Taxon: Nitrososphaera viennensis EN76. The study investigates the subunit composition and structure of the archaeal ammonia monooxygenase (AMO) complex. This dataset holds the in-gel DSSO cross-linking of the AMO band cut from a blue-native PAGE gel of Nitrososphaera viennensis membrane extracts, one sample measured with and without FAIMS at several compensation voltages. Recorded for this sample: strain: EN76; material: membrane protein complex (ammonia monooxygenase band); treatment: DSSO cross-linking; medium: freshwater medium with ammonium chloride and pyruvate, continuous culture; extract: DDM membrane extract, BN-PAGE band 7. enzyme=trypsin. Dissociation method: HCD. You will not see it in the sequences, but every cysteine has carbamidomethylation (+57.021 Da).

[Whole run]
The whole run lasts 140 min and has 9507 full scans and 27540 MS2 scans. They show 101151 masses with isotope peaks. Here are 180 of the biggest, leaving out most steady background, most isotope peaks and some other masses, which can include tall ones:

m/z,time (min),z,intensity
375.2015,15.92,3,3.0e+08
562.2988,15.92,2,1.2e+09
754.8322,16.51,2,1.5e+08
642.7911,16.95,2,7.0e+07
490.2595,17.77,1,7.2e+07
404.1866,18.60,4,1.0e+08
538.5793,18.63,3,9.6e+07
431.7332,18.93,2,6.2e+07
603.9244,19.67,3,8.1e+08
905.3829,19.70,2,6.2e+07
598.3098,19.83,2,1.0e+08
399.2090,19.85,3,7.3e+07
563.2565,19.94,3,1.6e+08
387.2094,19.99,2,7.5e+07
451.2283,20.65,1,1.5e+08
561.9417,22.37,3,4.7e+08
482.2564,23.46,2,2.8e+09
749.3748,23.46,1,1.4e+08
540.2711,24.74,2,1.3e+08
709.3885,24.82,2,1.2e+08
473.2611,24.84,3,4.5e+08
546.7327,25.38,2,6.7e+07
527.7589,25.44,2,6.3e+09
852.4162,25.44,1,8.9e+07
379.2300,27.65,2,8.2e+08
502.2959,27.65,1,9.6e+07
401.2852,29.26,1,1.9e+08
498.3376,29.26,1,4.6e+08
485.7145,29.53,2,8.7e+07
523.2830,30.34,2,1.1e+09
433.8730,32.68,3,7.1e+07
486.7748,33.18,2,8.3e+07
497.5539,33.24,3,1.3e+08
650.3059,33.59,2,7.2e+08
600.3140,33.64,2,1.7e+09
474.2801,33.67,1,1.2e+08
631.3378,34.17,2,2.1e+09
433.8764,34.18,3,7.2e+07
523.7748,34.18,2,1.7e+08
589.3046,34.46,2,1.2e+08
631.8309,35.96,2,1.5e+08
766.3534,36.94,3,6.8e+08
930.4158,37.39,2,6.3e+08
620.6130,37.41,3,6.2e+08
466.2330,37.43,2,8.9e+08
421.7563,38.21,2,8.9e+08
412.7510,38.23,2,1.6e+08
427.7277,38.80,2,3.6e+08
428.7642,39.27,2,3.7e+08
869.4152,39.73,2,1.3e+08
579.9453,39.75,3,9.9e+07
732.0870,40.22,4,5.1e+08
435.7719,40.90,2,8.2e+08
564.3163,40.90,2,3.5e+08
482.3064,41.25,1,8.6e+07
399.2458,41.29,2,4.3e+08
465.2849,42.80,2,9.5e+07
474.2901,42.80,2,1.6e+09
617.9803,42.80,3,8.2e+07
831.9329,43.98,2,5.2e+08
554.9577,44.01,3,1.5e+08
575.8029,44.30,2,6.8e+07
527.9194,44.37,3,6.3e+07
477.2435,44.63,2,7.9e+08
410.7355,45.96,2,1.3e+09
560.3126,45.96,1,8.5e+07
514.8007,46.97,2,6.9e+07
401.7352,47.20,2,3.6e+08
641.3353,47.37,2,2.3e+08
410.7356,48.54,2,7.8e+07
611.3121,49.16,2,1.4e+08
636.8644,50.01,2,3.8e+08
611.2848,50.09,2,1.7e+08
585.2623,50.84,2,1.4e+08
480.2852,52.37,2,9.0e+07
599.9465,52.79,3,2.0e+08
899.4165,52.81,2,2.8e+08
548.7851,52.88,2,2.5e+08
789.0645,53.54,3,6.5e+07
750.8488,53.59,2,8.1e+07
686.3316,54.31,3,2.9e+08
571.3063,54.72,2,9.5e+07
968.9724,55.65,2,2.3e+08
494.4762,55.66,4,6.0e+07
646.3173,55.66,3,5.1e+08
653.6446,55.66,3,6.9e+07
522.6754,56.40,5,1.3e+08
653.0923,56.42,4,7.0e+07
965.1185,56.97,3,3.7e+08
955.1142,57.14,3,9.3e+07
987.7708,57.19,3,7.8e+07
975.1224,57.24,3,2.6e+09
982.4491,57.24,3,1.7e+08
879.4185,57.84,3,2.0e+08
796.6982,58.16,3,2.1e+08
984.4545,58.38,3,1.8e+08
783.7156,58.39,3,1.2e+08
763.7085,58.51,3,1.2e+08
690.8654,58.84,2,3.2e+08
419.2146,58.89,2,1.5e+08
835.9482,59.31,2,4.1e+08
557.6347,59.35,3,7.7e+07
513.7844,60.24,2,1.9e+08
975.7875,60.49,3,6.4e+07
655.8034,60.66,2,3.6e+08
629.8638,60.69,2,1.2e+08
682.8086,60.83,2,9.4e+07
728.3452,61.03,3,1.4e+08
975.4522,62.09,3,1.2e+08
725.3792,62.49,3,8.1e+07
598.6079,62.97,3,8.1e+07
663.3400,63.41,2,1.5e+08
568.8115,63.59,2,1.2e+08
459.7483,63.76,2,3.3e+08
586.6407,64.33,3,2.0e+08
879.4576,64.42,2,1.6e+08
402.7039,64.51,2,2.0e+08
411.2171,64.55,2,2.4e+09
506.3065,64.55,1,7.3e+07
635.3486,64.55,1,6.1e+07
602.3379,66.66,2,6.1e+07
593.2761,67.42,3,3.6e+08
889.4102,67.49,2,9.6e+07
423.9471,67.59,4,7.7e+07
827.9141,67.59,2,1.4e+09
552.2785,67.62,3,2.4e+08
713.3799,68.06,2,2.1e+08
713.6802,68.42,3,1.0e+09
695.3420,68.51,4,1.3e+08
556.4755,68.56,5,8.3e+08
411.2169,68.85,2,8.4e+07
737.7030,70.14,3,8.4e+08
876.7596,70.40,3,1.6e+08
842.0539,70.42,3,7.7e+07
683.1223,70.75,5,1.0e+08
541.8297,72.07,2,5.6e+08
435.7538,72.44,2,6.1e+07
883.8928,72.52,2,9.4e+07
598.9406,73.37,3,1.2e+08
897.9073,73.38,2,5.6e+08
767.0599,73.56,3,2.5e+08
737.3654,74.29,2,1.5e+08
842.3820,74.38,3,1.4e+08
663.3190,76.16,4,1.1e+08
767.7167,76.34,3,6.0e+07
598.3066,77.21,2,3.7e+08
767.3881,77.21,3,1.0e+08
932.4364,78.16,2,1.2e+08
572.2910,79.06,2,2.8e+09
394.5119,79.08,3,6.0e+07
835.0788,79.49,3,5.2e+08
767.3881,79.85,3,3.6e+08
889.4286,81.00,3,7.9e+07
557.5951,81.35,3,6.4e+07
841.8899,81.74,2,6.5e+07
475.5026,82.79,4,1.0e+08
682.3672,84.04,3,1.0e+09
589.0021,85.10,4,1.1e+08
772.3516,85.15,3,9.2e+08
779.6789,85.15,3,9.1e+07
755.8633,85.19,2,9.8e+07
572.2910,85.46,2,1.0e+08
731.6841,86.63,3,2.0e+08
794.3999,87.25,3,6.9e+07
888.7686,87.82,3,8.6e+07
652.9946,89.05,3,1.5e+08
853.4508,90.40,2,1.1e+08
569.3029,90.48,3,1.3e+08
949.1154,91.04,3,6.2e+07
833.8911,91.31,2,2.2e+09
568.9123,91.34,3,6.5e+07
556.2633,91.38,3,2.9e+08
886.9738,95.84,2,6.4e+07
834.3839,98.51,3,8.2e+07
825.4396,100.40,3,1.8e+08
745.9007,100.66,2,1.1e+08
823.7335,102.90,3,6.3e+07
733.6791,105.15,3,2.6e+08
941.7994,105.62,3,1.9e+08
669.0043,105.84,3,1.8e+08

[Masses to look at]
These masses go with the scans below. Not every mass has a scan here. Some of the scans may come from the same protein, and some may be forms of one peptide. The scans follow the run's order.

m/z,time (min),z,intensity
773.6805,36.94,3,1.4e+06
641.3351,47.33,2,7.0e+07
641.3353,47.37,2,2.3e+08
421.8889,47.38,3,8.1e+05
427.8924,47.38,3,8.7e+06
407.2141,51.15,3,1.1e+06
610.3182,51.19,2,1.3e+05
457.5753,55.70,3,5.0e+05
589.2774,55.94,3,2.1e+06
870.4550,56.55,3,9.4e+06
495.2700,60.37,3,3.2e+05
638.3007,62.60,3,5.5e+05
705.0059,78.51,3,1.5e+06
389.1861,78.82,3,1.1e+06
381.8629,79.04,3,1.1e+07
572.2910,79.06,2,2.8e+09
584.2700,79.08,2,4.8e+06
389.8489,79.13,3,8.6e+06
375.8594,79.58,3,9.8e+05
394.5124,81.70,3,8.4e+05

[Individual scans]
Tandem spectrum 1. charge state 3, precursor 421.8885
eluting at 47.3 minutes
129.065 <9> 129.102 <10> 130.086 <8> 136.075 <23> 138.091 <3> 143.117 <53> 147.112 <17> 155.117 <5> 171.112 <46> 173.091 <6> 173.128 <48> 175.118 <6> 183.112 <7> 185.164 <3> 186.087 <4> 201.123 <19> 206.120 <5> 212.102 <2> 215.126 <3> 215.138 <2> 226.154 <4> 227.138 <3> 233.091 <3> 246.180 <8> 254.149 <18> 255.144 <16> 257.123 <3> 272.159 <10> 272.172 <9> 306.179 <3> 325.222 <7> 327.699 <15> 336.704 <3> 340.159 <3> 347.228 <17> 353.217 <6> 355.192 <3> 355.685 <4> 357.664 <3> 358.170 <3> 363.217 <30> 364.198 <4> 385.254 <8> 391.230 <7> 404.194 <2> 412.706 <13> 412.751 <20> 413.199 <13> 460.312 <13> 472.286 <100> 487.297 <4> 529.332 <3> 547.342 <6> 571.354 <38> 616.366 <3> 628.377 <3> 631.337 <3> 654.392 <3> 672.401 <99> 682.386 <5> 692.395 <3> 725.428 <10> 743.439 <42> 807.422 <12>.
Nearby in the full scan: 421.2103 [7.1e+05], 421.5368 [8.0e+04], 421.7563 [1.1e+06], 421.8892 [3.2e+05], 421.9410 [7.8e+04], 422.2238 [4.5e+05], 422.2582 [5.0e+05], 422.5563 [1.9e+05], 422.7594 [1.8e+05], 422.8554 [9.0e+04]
Peptide call: AGQTVD(-h2o)YSITVK (35%); something unlisted (65%)
Peak annotations: 129.065 = b2 | 129.102 = y1-H2O | 130.086 = y1-NH3 | 136.075 = imm Y | 147.112 = y1 | 246.180 = y2 | 257.123 = b3 | 340.159 = b4-H2O | 347.228 = y3 | 358.170 = b4 | 460.312 = y4 | 529.332 = y5-H2O | 547.342 = y5 | 692.395 = y6-H2O | 807.422 = y7

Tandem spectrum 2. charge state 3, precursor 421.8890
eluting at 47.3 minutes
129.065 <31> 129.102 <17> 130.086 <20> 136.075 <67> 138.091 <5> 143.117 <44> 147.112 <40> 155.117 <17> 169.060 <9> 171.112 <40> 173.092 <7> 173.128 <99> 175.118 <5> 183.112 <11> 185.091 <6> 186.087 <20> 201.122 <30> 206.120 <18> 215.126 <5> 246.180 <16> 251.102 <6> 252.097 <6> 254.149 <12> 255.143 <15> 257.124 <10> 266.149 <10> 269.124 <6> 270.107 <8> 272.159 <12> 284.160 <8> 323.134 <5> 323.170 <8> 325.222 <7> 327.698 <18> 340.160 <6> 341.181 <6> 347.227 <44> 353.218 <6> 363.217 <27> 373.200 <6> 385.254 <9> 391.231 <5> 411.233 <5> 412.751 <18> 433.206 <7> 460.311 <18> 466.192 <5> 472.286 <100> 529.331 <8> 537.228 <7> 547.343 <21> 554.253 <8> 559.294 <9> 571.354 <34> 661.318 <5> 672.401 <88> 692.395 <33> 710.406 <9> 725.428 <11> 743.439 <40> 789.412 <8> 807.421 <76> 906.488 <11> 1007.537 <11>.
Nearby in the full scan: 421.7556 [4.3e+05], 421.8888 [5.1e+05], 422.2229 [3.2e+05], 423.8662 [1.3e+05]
Peptide call: no reliable match

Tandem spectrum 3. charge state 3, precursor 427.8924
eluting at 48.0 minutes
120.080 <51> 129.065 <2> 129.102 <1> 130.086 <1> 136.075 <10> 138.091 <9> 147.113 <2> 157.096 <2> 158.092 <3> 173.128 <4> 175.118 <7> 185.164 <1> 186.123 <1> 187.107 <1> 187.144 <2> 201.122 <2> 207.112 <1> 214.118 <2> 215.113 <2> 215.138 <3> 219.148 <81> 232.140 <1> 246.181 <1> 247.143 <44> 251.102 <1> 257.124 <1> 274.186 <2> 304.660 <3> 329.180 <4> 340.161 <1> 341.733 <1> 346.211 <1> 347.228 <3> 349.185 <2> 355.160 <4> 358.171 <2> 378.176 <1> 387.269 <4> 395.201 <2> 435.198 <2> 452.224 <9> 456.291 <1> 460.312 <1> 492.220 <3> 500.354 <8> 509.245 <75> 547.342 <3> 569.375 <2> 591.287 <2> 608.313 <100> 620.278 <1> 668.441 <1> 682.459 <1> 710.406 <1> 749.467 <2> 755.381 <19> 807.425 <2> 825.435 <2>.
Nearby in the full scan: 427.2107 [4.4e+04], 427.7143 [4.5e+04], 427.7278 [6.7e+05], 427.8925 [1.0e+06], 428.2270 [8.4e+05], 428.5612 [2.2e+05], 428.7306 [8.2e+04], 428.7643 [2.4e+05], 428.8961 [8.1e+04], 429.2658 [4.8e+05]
Peptide call: AGQTVDYSITVK (90%)
Peak annotations: 129.065 = b2 | 129.102 = y1-H2O | 130.086 = y1-NH3 | 136.075 = imm Y | 147.113 = y1 | 246.181 = y2 | 257.124 = b3 | 340.161 = b4-H2O | 347.228 = y3 | 358.171 = b4 | 460.312 = y4 | 547.342 = y5 | 710.406 = y6 | 807.425 = y7-H2O | 825.435 = y7

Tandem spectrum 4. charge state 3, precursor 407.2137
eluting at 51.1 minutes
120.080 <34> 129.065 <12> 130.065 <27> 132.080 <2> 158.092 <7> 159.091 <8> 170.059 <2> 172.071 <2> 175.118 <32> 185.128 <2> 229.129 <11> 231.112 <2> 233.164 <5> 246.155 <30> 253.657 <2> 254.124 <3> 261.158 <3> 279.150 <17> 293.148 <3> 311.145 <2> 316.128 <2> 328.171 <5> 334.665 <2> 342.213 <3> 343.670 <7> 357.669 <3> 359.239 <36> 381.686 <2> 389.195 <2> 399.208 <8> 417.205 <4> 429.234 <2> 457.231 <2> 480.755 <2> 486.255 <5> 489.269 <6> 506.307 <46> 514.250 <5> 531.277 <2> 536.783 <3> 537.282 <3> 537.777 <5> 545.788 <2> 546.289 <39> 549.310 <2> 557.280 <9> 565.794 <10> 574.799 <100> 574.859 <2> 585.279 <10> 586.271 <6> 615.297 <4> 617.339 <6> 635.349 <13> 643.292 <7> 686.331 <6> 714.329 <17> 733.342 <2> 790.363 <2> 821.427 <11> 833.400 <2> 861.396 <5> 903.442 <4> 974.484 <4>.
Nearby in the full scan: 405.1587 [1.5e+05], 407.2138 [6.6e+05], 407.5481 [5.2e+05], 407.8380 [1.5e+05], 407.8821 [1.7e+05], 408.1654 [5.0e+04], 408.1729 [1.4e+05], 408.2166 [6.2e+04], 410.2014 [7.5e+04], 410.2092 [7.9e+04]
Peptide call: AGNRWEFLAR (99%)
Peak annotations: 120.080 = imm F | 129.065 = b2 | 158.092 = y1-NH3 | 159.091 = imm W | 172.071 = internal-GN | 175.118 = y1 | 185.128 = internal-LA | 229.129 = y2-NH3 | 233.164 = internal-FL-CO | 246.155 = y2 | 253.657 = y4++ | 261.158 = internal-FL | 293.148 = b5++ | 316.128 = internal-WE | 328.171 = internal-GNR | 342.213 = y3-NH3 | 357.669 = b6++ | 359.239 = y3 | 399.208 = b4 | 457.231 = internal-NRW | 480.755 = y7-NH3++ | 489.269 = y7++ | 506.307 = y4 | 514.250 = internal-GNRW | 537.282 = y8-H2O++ | 537.777 = y8-NH3++ | 546.289 = y8++ | 565.794 = y9-H2O++ | 574.799 = y9++ | 586.271 = internal-NRWE | 617.339 = y5-H2O | 635.349 = y5 | 686.331 = a6 | 714.329 = b6 | 821.427 = y6 | 833.400 = a7 | 861.396 = b7 | 974.484 = b8

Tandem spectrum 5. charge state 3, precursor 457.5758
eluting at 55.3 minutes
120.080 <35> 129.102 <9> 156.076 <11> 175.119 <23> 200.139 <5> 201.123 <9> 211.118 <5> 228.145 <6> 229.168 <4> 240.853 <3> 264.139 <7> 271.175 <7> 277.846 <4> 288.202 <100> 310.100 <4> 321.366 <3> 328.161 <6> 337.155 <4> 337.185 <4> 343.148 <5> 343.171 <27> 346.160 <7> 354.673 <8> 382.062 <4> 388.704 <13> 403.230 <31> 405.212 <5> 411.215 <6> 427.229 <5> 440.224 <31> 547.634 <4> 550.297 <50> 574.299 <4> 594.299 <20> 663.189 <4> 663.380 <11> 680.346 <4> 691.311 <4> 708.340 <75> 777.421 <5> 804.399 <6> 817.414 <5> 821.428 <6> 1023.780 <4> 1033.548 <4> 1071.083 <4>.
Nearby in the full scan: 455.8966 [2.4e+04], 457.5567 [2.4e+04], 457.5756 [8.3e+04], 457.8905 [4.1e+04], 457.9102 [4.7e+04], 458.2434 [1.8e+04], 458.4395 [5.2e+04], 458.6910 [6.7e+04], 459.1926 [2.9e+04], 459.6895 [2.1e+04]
Peptide call: ARDPPGNIFDIR (99%)
Peak annotations: 120.080 = imm F | 175.119 = y1 | 211.118 = b2-NH3 | 228.145 = b2 | 271.175 = y2-NH3 | 288.202 = y2 | 343.171 = b3 | 346.160 = b7-NH3++ | 354.673 = b7++ | 403.230 = y3 | 411.215 = b8++ | 440.224 = b4 | 550.297 = y4 | 594.299 = b6 | 663.380 = y5 | 680.346 = a7 | 691.311 = b7-NH3 | 708.340 = b7 | 777.421 = y6 | 804.399 = b8-NH3 | 817.414 = y7-NH3 | 821.428 = b8

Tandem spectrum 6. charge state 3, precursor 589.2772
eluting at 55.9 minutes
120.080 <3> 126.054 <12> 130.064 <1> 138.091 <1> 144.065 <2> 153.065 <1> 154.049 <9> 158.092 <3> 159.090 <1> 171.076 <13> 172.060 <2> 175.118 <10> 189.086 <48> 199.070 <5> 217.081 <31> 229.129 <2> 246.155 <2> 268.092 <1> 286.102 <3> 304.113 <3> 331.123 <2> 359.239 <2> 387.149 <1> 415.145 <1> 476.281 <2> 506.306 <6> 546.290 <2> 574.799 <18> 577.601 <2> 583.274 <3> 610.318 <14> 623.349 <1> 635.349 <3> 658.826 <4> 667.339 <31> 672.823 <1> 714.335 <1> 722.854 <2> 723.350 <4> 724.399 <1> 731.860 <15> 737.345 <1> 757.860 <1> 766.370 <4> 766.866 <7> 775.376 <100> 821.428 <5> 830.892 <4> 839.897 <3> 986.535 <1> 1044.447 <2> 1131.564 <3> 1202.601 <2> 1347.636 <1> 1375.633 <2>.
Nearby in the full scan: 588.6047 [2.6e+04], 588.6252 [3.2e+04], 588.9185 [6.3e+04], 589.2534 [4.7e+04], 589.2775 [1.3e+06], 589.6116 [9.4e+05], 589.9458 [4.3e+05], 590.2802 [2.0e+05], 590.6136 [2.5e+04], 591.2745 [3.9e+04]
Relative to scan 4, this peptide measures about 546.19 Da heavier. Shared peaks include that scan's y1, y2, y3, y4, y5, y6, y8++ and y9++.
Peptide call: SESENAGNRWEFLAR (99%)
Peak annotations: 120.080 = imm F | 158.092 = y1-NH3 | 159.090 = imm W | 175.118 = y1 | 189.086 = a2 | 199.070 = b2-H2O | 217.081 = b2 | 229.129 = y2-NH3 | 246.155 = y2 | 286.102 = b3-H2O | 304.113 = b3 | 331.123 = internal-SEN | 359.239 = y3 | 415.145 = b4-H2O | 506.306 = y4 | 546.290 = y8++ | 574.799 = y9++ | 583.274 = parent-H2O+++ | 610.318 = y10++ | 635.349 = y5 | 658.826 = y11-NH3++ | 667.339 = y11++ | 722.854 = y12-H2O++ | 723.350 = y12-NH3++ | 731.860 = y12++ | 766.370 = y13-H2O++ | 766.866 = y13-NH3++ | 775.376 = y13++ | 821.428 = y6 | 830.892 = y14-H2O++ | 839.897 = y14++ | 1131.564 = y9-NH3 | 1202.601 = y10-NH3

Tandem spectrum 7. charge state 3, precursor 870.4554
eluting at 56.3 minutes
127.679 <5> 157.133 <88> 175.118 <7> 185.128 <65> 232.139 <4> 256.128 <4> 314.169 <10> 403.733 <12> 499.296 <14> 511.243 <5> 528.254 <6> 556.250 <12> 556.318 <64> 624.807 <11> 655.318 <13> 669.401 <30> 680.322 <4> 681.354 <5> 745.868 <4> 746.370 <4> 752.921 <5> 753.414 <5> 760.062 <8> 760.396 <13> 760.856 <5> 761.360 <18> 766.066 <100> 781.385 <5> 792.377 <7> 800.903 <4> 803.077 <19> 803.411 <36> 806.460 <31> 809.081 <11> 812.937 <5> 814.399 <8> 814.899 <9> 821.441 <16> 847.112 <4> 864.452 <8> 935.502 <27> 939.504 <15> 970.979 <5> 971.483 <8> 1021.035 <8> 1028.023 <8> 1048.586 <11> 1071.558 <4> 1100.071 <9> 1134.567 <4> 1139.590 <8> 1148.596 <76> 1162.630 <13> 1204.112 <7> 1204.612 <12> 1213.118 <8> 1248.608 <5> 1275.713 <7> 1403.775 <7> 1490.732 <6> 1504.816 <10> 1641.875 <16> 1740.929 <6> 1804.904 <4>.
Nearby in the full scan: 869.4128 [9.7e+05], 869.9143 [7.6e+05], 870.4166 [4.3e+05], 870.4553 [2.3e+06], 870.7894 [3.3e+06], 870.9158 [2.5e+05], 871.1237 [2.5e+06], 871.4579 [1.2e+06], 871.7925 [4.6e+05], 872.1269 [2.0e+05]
Peptide call: ALEPGTYHVHTQLNIEHIGPGLGR (99%)
Peak annotations: 157.133 = a2 | 175.118 = y1 | 185.128 = b2 | 232.139 = y2 | 256.128 = internal-PGT | 314.169 = b3 | 403.733 = y8++ | 499.296 = y5 | 556.250 = internal-PGTYH | 556.318 = y6 | 655.318 = internal-PGTYHV | 669.401 = y7 | 766.066 = y21+++ | 781.385 = b14++ | 806.460 = y8 | 809.081 = y22+++ | 821.441 = y15++ | 864.452 = parent-H2O+++ | 935.502 = y9 | 939.504 = y17++ | 970.979 = b17++ | 971.483 = b17++ 13C | 1021.035 = y18++ | 1048.586 = y10 | 1071.558 = y19++ | 1100.071 = y20++ | 1139.590 = y21-H2O++ | 1148.596 = y21++ | 1162.630 = y11 | 1204.112 = y22-H2O++ | 1204.612 = y22-NH3++ | 1213.118 = y22++ | 1275.713 = y12 | 1403.775 = y13 | 1504.816 = y14 | 1641.875 = y15 | 1740.929 = y16

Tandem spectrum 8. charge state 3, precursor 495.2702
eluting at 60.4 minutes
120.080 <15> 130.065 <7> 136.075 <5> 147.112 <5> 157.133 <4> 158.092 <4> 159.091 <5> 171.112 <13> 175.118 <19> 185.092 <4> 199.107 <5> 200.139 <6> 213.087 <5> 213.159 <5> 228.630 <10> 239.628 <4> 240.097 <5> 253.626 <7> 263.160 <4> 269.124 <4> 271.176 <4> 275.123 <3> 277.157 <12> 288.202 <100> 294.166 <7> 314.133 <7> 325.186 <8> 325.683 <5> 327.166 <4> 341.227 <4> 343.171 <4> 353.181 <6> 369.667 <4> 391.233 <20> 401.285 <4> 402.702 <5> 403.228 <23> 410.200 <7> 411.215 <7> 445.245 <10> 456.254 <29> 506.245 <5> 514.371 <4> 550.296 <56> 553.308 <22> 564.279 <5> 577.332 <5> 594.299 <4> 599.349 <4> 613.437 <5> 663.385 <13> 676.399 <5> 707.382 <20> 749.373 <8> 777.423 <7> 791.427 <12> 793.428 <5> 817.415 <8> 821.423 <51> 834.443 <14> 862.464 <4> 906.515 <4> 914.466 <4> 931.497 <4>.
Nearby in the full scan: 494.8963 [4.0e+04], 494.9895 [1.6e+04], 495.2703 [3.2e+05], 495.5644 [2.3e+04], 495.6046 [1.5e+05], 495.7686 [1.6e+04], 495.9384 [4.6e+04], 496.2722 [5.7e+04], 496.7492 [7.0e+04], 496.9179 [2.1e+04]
Relative to scan 5, the neutral mass is about 113.08 Da heavier. Shared peaks include that scan's y1, y2, y3, y4, y5 and y6. Shifted by that mass: scan 5's b2 to 341.227 (b3 here), b3 to 456.254 (b4 here), b4 to 553.308 (b5 here), b6 to 707.382 (b7 here), b7 to 821.423 (b8 here).
Peptide call: LARDPPGNIFDIR (99%)
Peak annotations: 120.080 = imm F | 157.133 = a2 | 158.092 = y1-NH3 | 175.118 = y1 | 185.092 = internal-DP-CO | 213.087 = internal-DP | 228.630 = b4++ | 269.124 = internal-PGN | 271.176 = y2-NH3 | 277.157 = b5++ | 288.202 = y2 | 325.683 = b6++ | 341.227 = b3 | 343.171 = internal-ARD | 402.702 = b8-NH3++ | 403.228 = y3 | 411.215 = b8++ | 456.254 = b4 | 550.296 = y4 | 553.308 = b5 | 663.385 = y5 | 707.382 = b7 | 777.423 = y6 | 793.428 = a8 | 817.415 = y7-NH3 | 821.423 = b8 | 834.443 = y7 | 914.466 = y8-NH3 | 931.497 = y8

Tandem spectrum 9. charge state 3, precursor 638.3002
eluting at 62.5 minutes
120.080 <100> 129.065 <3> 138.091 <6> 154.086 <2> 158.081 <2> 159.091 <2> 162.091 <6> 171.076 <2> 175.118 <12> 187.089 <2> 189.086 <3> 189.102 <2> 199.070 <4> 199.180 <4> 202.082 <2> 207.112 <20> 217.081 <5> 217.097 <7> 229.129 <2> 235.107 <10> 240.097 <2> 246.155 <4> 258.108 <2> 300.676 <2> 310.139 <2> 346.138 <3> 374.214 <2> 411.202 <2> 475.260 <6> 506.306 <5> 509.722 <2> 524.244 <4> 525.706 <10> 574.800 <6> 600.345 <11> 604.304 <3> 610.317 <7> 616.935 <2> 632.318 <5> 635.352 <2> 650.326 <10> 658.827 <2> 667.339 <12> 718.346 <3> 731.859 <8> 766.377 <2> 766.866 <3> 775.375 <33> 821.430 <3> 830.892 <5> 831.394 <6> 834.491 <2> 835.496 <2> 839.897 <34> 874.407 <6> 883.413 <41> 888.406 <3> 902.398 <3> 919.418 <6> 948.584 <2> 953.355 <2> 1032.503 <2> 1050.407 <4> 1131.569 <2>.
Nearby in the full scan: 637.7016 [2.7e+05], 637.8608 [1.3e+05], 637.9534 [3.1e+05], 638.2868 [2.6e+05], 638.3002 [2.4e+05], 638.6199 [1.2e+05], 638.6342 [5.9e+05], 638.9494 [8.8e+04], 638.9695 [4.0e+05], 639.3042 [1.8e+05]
Relative to scan 6, the neutral mass is about 147.07 Da heavier. Shared peaks include scan 6's y5, y6, y9++, y10++, y11++, y12++, y13++ and y14++.
Peptide call: FSESENAGNRWEFLAR (99%)
Peak annotations: 120.080 = imm F | 129.065 = internal-AG | 159.091 = imm W | 175.118 = y1 | 189.086 = internal-SE-CO | 199.070 = internal-SE-H2O | 207.112 = a2 | 217.081 = internal-SE | 217.097 = b2-H2O | 229.129 = y2-NH3 | 235.107 = b2 | 246.155 = y2 | 346.138 = b3-H2O | 506.306 = y4 | 574.800 = y9++ | 610.317 = y10++ | 635.352 = y5 | 658.827 = y11-NH3++ | 667.339 = y11++ | 731.859 = y12++ | 766.377 = y13-H2O++ | 766.866 = y13-NH3++ | 775.375 = y13++ | 821.430 = y6 | 830.892 = y14-H2O++ | 831.394 = y14-H2O++ 13C | 839.897 = y14++ | 874.407 = y15-H2O++ | 883.413 = y15++ | 1131.569 = y9-NH3

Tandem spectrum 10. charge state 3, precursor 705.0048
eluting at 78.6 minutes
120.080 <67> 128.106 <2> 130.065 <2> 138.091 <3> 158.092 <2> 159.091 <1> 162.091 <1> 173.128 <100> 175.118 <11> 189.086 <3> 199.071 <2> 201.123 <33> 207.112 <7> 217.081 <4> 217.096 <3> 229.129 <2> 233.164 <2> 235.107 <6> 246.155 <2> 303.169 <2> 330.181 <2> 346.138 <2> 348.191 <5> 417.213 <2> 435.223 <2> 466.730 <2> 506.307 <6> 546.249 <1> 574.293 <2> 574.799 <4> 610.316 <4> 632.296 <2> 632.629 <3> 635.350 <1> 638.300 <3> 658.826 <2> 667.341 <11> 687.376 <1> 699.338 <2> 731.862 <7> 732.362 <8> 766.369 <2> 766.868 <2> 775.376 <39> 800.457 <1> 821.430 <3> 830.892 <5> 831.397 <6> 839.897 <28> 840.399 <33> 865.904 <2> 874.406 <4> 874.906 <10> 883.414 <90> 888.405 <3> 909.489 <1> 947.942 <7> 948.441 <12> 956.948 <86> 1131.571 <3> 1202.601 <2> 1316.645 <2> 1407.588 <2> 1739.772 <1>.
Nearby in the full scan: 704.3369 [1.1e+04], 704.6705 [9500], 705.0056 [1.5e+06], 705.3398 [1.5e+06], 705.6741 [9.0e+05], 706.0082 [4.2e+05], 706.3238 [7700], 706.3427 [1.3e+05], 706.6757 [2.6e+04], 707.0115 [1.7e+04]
Relative to scan 9, this peptide measures about 200.11 Da heavier. The peaks in common include that scan's y6, y9++, y10++, y11++, y12++, y13++, y14++ and y15++. Shifted by that mass: scan 9's b2 to 435.223 (b4 here).
Peptide call: SLFSESENAGNRWEFLAR (99%)
Peak annotations: 120.080 = imm F | 158.092 = y1-NH3 | 159.091 = imm W | 173.128 = a2 | 175.118 = y1 | 189.086 = internal-SE-CO | 199.071 = internal-SE-H2O | 201.123 = b2 | 207.112 = internal-FS-CO | 217.081 = internal-SE | 217.096 = internal-FS-H2O | 229.129 = y2-NH3 | 235.107 = internal-FS | 246.155 = y2 | 330.181 = b3-H2O | 348.191 = b3 | 417.213 = b4-H2O | 435.223 = b4 | 506.307 = y4 | 546.249 = b5-H2O | 574.799 = y9++ | 610.316 = y10++ | 635.350 = y5 | 638.300 = y16+++ | 658.826 = y11-NH3++ | 667.341 = y11++ | 731.862 = y12++ | 732.362 = y12++ 13C | 766.369 = y13-H2O++ | 766.868 = y13-NH3++ | 775.376 = y13++ | 821.430 = y6 | 830.892 = y14-H2O++ | 831.397 = y14-H2O++ 13C | 839.897 = y14++ | 840.399 = y14++ 13C | 874.406 = y15-H2O++ | 874.906 = y15-NH3++ | 883.414 = y15++ | 947.942 = y16-H2O++ | 948.441 = y16-NH3++ | 956.948 = y16++ | 1131.571 = y9-NH3 | 1202.601 = y10-NH3 | 1316.645 = y11-NH3

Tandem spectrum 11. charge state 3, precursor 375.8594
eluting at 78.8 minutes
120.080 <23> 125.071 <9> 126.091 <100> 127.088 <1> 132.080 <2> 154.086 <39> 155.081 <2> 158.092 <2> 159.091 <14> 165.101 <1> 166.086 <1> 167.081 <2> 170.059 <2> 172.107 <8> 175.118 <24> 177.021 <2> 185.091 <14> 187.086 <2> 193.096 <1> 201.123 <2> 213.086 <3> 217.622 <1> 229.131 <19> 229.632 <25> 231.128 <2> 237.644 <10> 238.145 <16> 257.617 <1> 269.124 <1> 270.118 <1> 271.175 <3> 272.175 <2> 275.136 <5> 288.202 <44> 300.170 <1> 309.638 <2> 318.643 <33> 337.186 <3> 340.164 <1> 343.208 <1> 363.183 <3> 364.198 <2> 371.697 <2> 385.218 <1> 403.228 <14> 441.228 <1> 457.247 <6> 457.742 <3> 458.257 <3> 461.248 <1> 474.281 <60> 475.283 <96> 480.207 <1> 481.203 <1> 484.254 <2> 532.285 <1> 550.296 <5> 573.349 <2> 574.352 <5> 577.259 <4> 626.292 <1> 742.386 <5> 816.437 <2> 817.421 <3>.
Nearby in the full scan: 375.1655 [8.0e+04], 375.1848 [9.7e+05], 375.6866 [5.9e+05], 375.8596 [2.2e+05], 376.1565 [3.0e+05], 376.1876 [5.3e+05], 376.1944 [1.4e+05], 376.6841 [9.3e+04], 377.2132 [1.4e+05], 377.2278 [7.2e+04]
Peptide call: unknown

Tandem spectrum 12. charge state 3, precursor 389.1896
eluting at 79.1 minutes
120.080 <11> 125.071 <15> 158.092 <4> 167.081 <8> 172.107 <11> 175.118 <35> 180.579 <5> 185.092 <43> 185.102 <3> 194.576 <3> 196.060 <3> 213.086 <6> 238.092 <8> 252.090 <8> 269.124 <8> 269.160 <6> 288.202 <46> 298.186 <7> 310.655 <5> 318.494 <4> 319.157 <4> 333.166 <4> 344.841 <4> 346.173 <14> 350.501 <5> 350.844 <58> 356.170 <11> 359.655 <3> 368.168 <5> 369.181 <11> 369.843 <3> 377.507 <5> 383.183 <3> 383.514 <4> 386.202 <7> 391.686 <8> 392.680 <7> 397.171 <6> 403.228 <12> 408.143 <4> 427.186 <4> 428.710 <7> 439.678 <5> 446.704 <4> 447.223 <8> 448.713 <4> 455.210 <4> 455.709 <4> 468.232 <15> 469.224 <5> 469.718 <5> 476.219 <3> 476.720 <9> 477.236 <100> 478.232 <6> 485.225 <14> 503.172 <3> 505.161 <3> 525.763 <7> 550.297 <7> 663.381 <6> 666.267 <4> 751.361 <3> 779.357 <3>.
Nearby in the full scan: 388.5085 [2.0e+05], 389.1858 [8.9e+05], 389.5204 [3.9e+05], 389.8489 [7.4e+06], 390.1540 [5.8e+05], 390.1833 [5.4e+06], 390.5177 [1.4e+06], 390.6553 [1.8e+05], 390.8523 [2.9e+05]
Peptide call: no peptide assigned

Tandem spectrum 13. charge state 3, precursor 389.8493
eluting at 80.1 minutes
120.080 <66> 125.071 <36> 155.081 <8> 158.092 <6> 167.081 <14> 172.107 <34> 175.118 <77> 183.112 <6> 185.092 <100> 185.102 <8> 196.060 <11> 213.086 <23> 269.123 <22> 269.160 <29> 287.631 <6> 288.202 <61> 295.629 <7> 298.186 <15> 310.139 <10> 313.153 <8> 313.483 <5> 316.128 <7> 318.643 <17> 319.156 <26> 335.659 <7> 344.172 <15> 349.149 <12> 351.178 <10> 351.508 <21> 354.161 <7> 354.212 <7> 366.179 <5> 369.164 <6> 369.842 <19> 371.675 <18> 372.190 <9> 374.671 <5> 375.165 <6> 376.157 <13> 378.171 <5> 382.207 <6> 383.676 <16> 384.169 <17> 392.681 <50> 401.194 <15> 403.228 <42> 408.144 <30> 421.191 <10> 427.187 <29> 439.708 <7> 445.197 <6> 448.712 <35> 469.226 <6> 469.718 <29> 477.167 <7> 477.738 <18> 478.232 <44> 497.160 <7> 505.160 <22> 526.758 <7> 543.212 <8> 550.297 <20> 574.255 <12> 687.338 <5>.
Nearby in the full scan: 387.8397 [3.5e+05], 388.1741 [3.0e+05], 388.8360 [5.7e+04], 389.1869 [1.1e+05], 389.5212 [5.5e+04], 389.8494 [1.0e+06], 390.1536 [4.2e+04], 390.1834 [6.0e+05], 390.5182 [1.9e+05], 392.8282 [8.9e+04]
Relative to scan 5, the neutral mass is about 203.18 Da lighter. The peaks in common include scan 5's y1 and y2. Shifted by that mass: scan 5's y6 to 574.255 (y4 here).
Peptide call: DPPGNIFDIR with an aluminium ion in place of three protons (+23.958 Da) (unlocalised) (90%)
Peak annotations: 120.080 = imm F | 155.081 = internal-PG | 158.092 = y1-NH3 | 175.118 = y1 | 185.092 = a2 | 213.086 = b2 | 269.123 = internal-PGN | 287.631 = y4++ | 288.202 = y2 | 310.139 = b3 | 319.156 = y8+++ | 335.659 = y5-NH3++ | 344.172 = y5++ | 349.149 = b4-H2O | 351.508 = y9+++ | 366.179 = internal-PPGN | 382.207 = internal-PGNI | 392.681 = y6-NH3++ | 401.194 = y6++ | 421.191 = y7-NH3++ | 427.187 = y3 | 469.226 = y8-H2O++ | 469.718 = y8-NH3++ | 478.232 = y8++ | 526.758 = y9++ | 574.255 = y4 | 687.338 = y5

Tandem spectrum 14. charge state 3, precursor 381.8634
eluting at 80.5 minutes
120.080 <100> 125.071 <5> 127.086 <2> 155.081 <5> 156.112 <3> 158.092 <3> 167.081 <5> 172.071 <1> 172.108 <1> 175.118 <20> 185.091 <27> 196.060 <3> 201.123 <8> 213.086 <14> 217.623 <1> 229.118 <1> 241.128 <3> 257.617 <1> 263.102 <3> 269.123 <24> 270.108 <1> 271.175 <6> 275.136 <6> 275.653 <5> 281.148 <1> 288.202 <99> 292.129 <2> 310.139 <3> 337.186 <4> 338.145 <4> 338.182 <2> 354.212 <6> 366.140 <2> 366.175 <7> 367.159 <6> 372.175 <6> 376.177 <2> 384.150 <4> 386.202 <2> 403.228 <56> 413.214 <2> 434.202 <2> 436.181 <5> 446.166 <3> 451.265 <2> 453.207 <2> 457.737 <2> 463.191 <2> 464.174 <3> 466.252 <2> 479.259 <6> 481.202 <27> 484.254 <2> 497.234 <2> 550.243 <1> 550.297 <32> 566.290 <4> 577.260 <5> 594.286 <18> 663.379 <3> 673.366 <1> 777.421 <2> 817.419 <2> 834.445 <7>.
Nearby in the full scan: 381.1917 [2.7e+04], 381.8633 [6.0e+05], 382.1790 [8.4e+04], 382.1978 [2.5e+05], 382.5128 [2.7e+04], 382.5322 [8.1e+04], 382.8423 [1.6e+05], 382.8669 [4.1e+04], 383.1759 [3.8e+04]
Relative to scan 13, the neutral mass is about 23.96 Da lighter. Shared peaks include scan 13's b2, b3, y1 and y2. Shifted by that mass, divided by the ion's charge: that scan's y3 to 403.228, y4 to 550.297, y4++ to 275.653, y5 to 663.379, y8++ to 466.252.
Peptide call: DPPGNIFDIR (99%)
Peak annotations: 120.080 = imm F | 127.086 = internal-PG-CO | 155.081 = internal-PG | 158.092 = y1-NH3 | 172.071 = internal-GN | 175.118 = y1 | 185.091 = a2 | 201.123 = internal-DI-CO | 213.086 = b2 | 229.118 = internal-DI | 263.102 = internal-FD | 269.123 = internal-PGN | 271.175 = y2-NH3 | 275.653 = y4++ | 288.202 = y2 | 292.129 = b3-H2O | 310.139 = b3 | 366.175 = internal-PPGN | 367.159 = b4 | 386.202 = y3-NH3 | 403.228 = y3 | 453.207 = a5 | 457.737 = y8-NH3++ | 463.191 = b5-H2O | 464.174 = b5-NH3 | 466.252 = y8++ | 479.259 = internal-PPGNI | 481.202 = b5 | 550.297 = y4 | 566.290 = a6 | 577.260 = b6-NH3 | 594.286 = b6 | 663.379 = y5 | 777.421 = y6 | 817.419 = y7-NH3 | 834.445 = y7

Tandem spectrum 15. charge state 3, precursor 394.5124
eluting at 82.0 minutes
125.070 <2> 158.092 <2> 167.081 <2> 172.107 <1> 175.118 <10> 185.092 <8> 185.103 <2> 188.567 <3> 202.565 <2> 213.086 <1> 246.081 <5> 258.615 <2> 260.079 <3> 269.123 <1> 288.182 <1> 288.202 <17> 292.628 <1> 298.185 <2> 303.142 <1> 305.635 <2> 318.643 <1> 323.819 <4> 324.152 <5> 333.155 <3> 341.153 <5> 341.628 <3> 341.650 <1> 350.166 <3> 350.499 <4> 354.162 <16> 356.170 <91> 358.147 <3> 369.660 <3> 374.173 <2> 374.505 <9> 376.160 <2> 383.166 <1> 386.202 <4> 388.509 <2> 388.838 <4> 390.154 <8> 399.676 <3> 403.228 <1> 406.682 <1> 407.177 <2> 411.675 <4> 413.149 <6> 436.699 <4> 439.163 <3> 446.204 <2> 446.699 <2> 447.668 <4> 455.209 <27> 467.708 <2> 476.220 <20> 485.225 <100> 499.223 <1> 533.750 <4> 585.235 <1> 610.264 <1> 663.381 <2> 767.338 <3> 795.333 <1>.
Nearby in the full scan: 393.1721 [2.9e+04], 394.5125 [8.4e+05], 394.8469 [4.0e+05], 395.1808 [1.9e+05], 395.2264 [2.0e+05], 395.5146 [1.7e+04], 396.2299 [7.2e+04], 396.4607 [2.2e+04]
Peptide call: unidentified

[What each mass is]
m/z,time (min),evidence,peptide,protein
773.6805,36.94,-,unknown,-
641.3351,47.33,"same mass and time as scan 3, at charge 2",AGQTVDYSITVK,amoB
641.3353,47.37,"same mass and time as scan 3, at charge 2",AGQTVDYSITVK,amoB
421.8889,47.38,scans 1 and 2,AGQTVD(-h2o)YSITVK (only a guess),"amoB, if the peptide is right"
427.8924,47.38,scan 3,AGQTVDYSITVK,amoB
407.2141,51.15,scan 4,AGNRWEFLAR,amoB
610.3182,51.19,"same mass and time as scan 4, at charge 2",AGNRWEFLAR,amoB
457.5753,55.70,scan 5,ARDPPGNIFDIR,amoB
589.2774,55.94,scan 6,SESENAGNRWEFLAR,amoB
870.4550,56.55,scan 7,ALEPGTYHVHTQLNIEHIGPGLGR,amoB
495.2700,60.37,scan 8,LARDPPGNIFDIR,amoB
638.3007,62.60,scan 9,FSESENAGNRWEFLAR,amoB
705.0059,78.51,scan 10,SLFSESENAGNRWEFLAR,amoB
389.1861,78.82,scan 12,unknown,-
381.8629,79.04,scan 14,DPPGNIFDIR,amoB
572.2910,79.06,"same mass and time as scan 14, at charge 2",DPPGNIFDIR,amoB
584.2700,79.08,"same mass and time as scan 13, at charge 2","DPPGNIFDIR and an aluminium ion in place of three protons (+23.958 Da), position not fixed by the fragments",amoB
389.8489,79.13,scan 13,DPPGNIFDIR with an aluminium ion in place of three protons (+23.958 Da) (unlocalised),amoB
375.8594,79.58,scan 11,unknown,-
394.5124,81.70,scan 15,unknown,-

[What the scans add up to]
- Scans 3, 4, 5, 6, 7, 8, 9, 10, 13 and 14: 9 peptides of Ammonia monooxygenase subunit B (amoB, A0A060HVN7). These scans cover residues 79-142 of its 185 residues. Scan 1 may belong here too.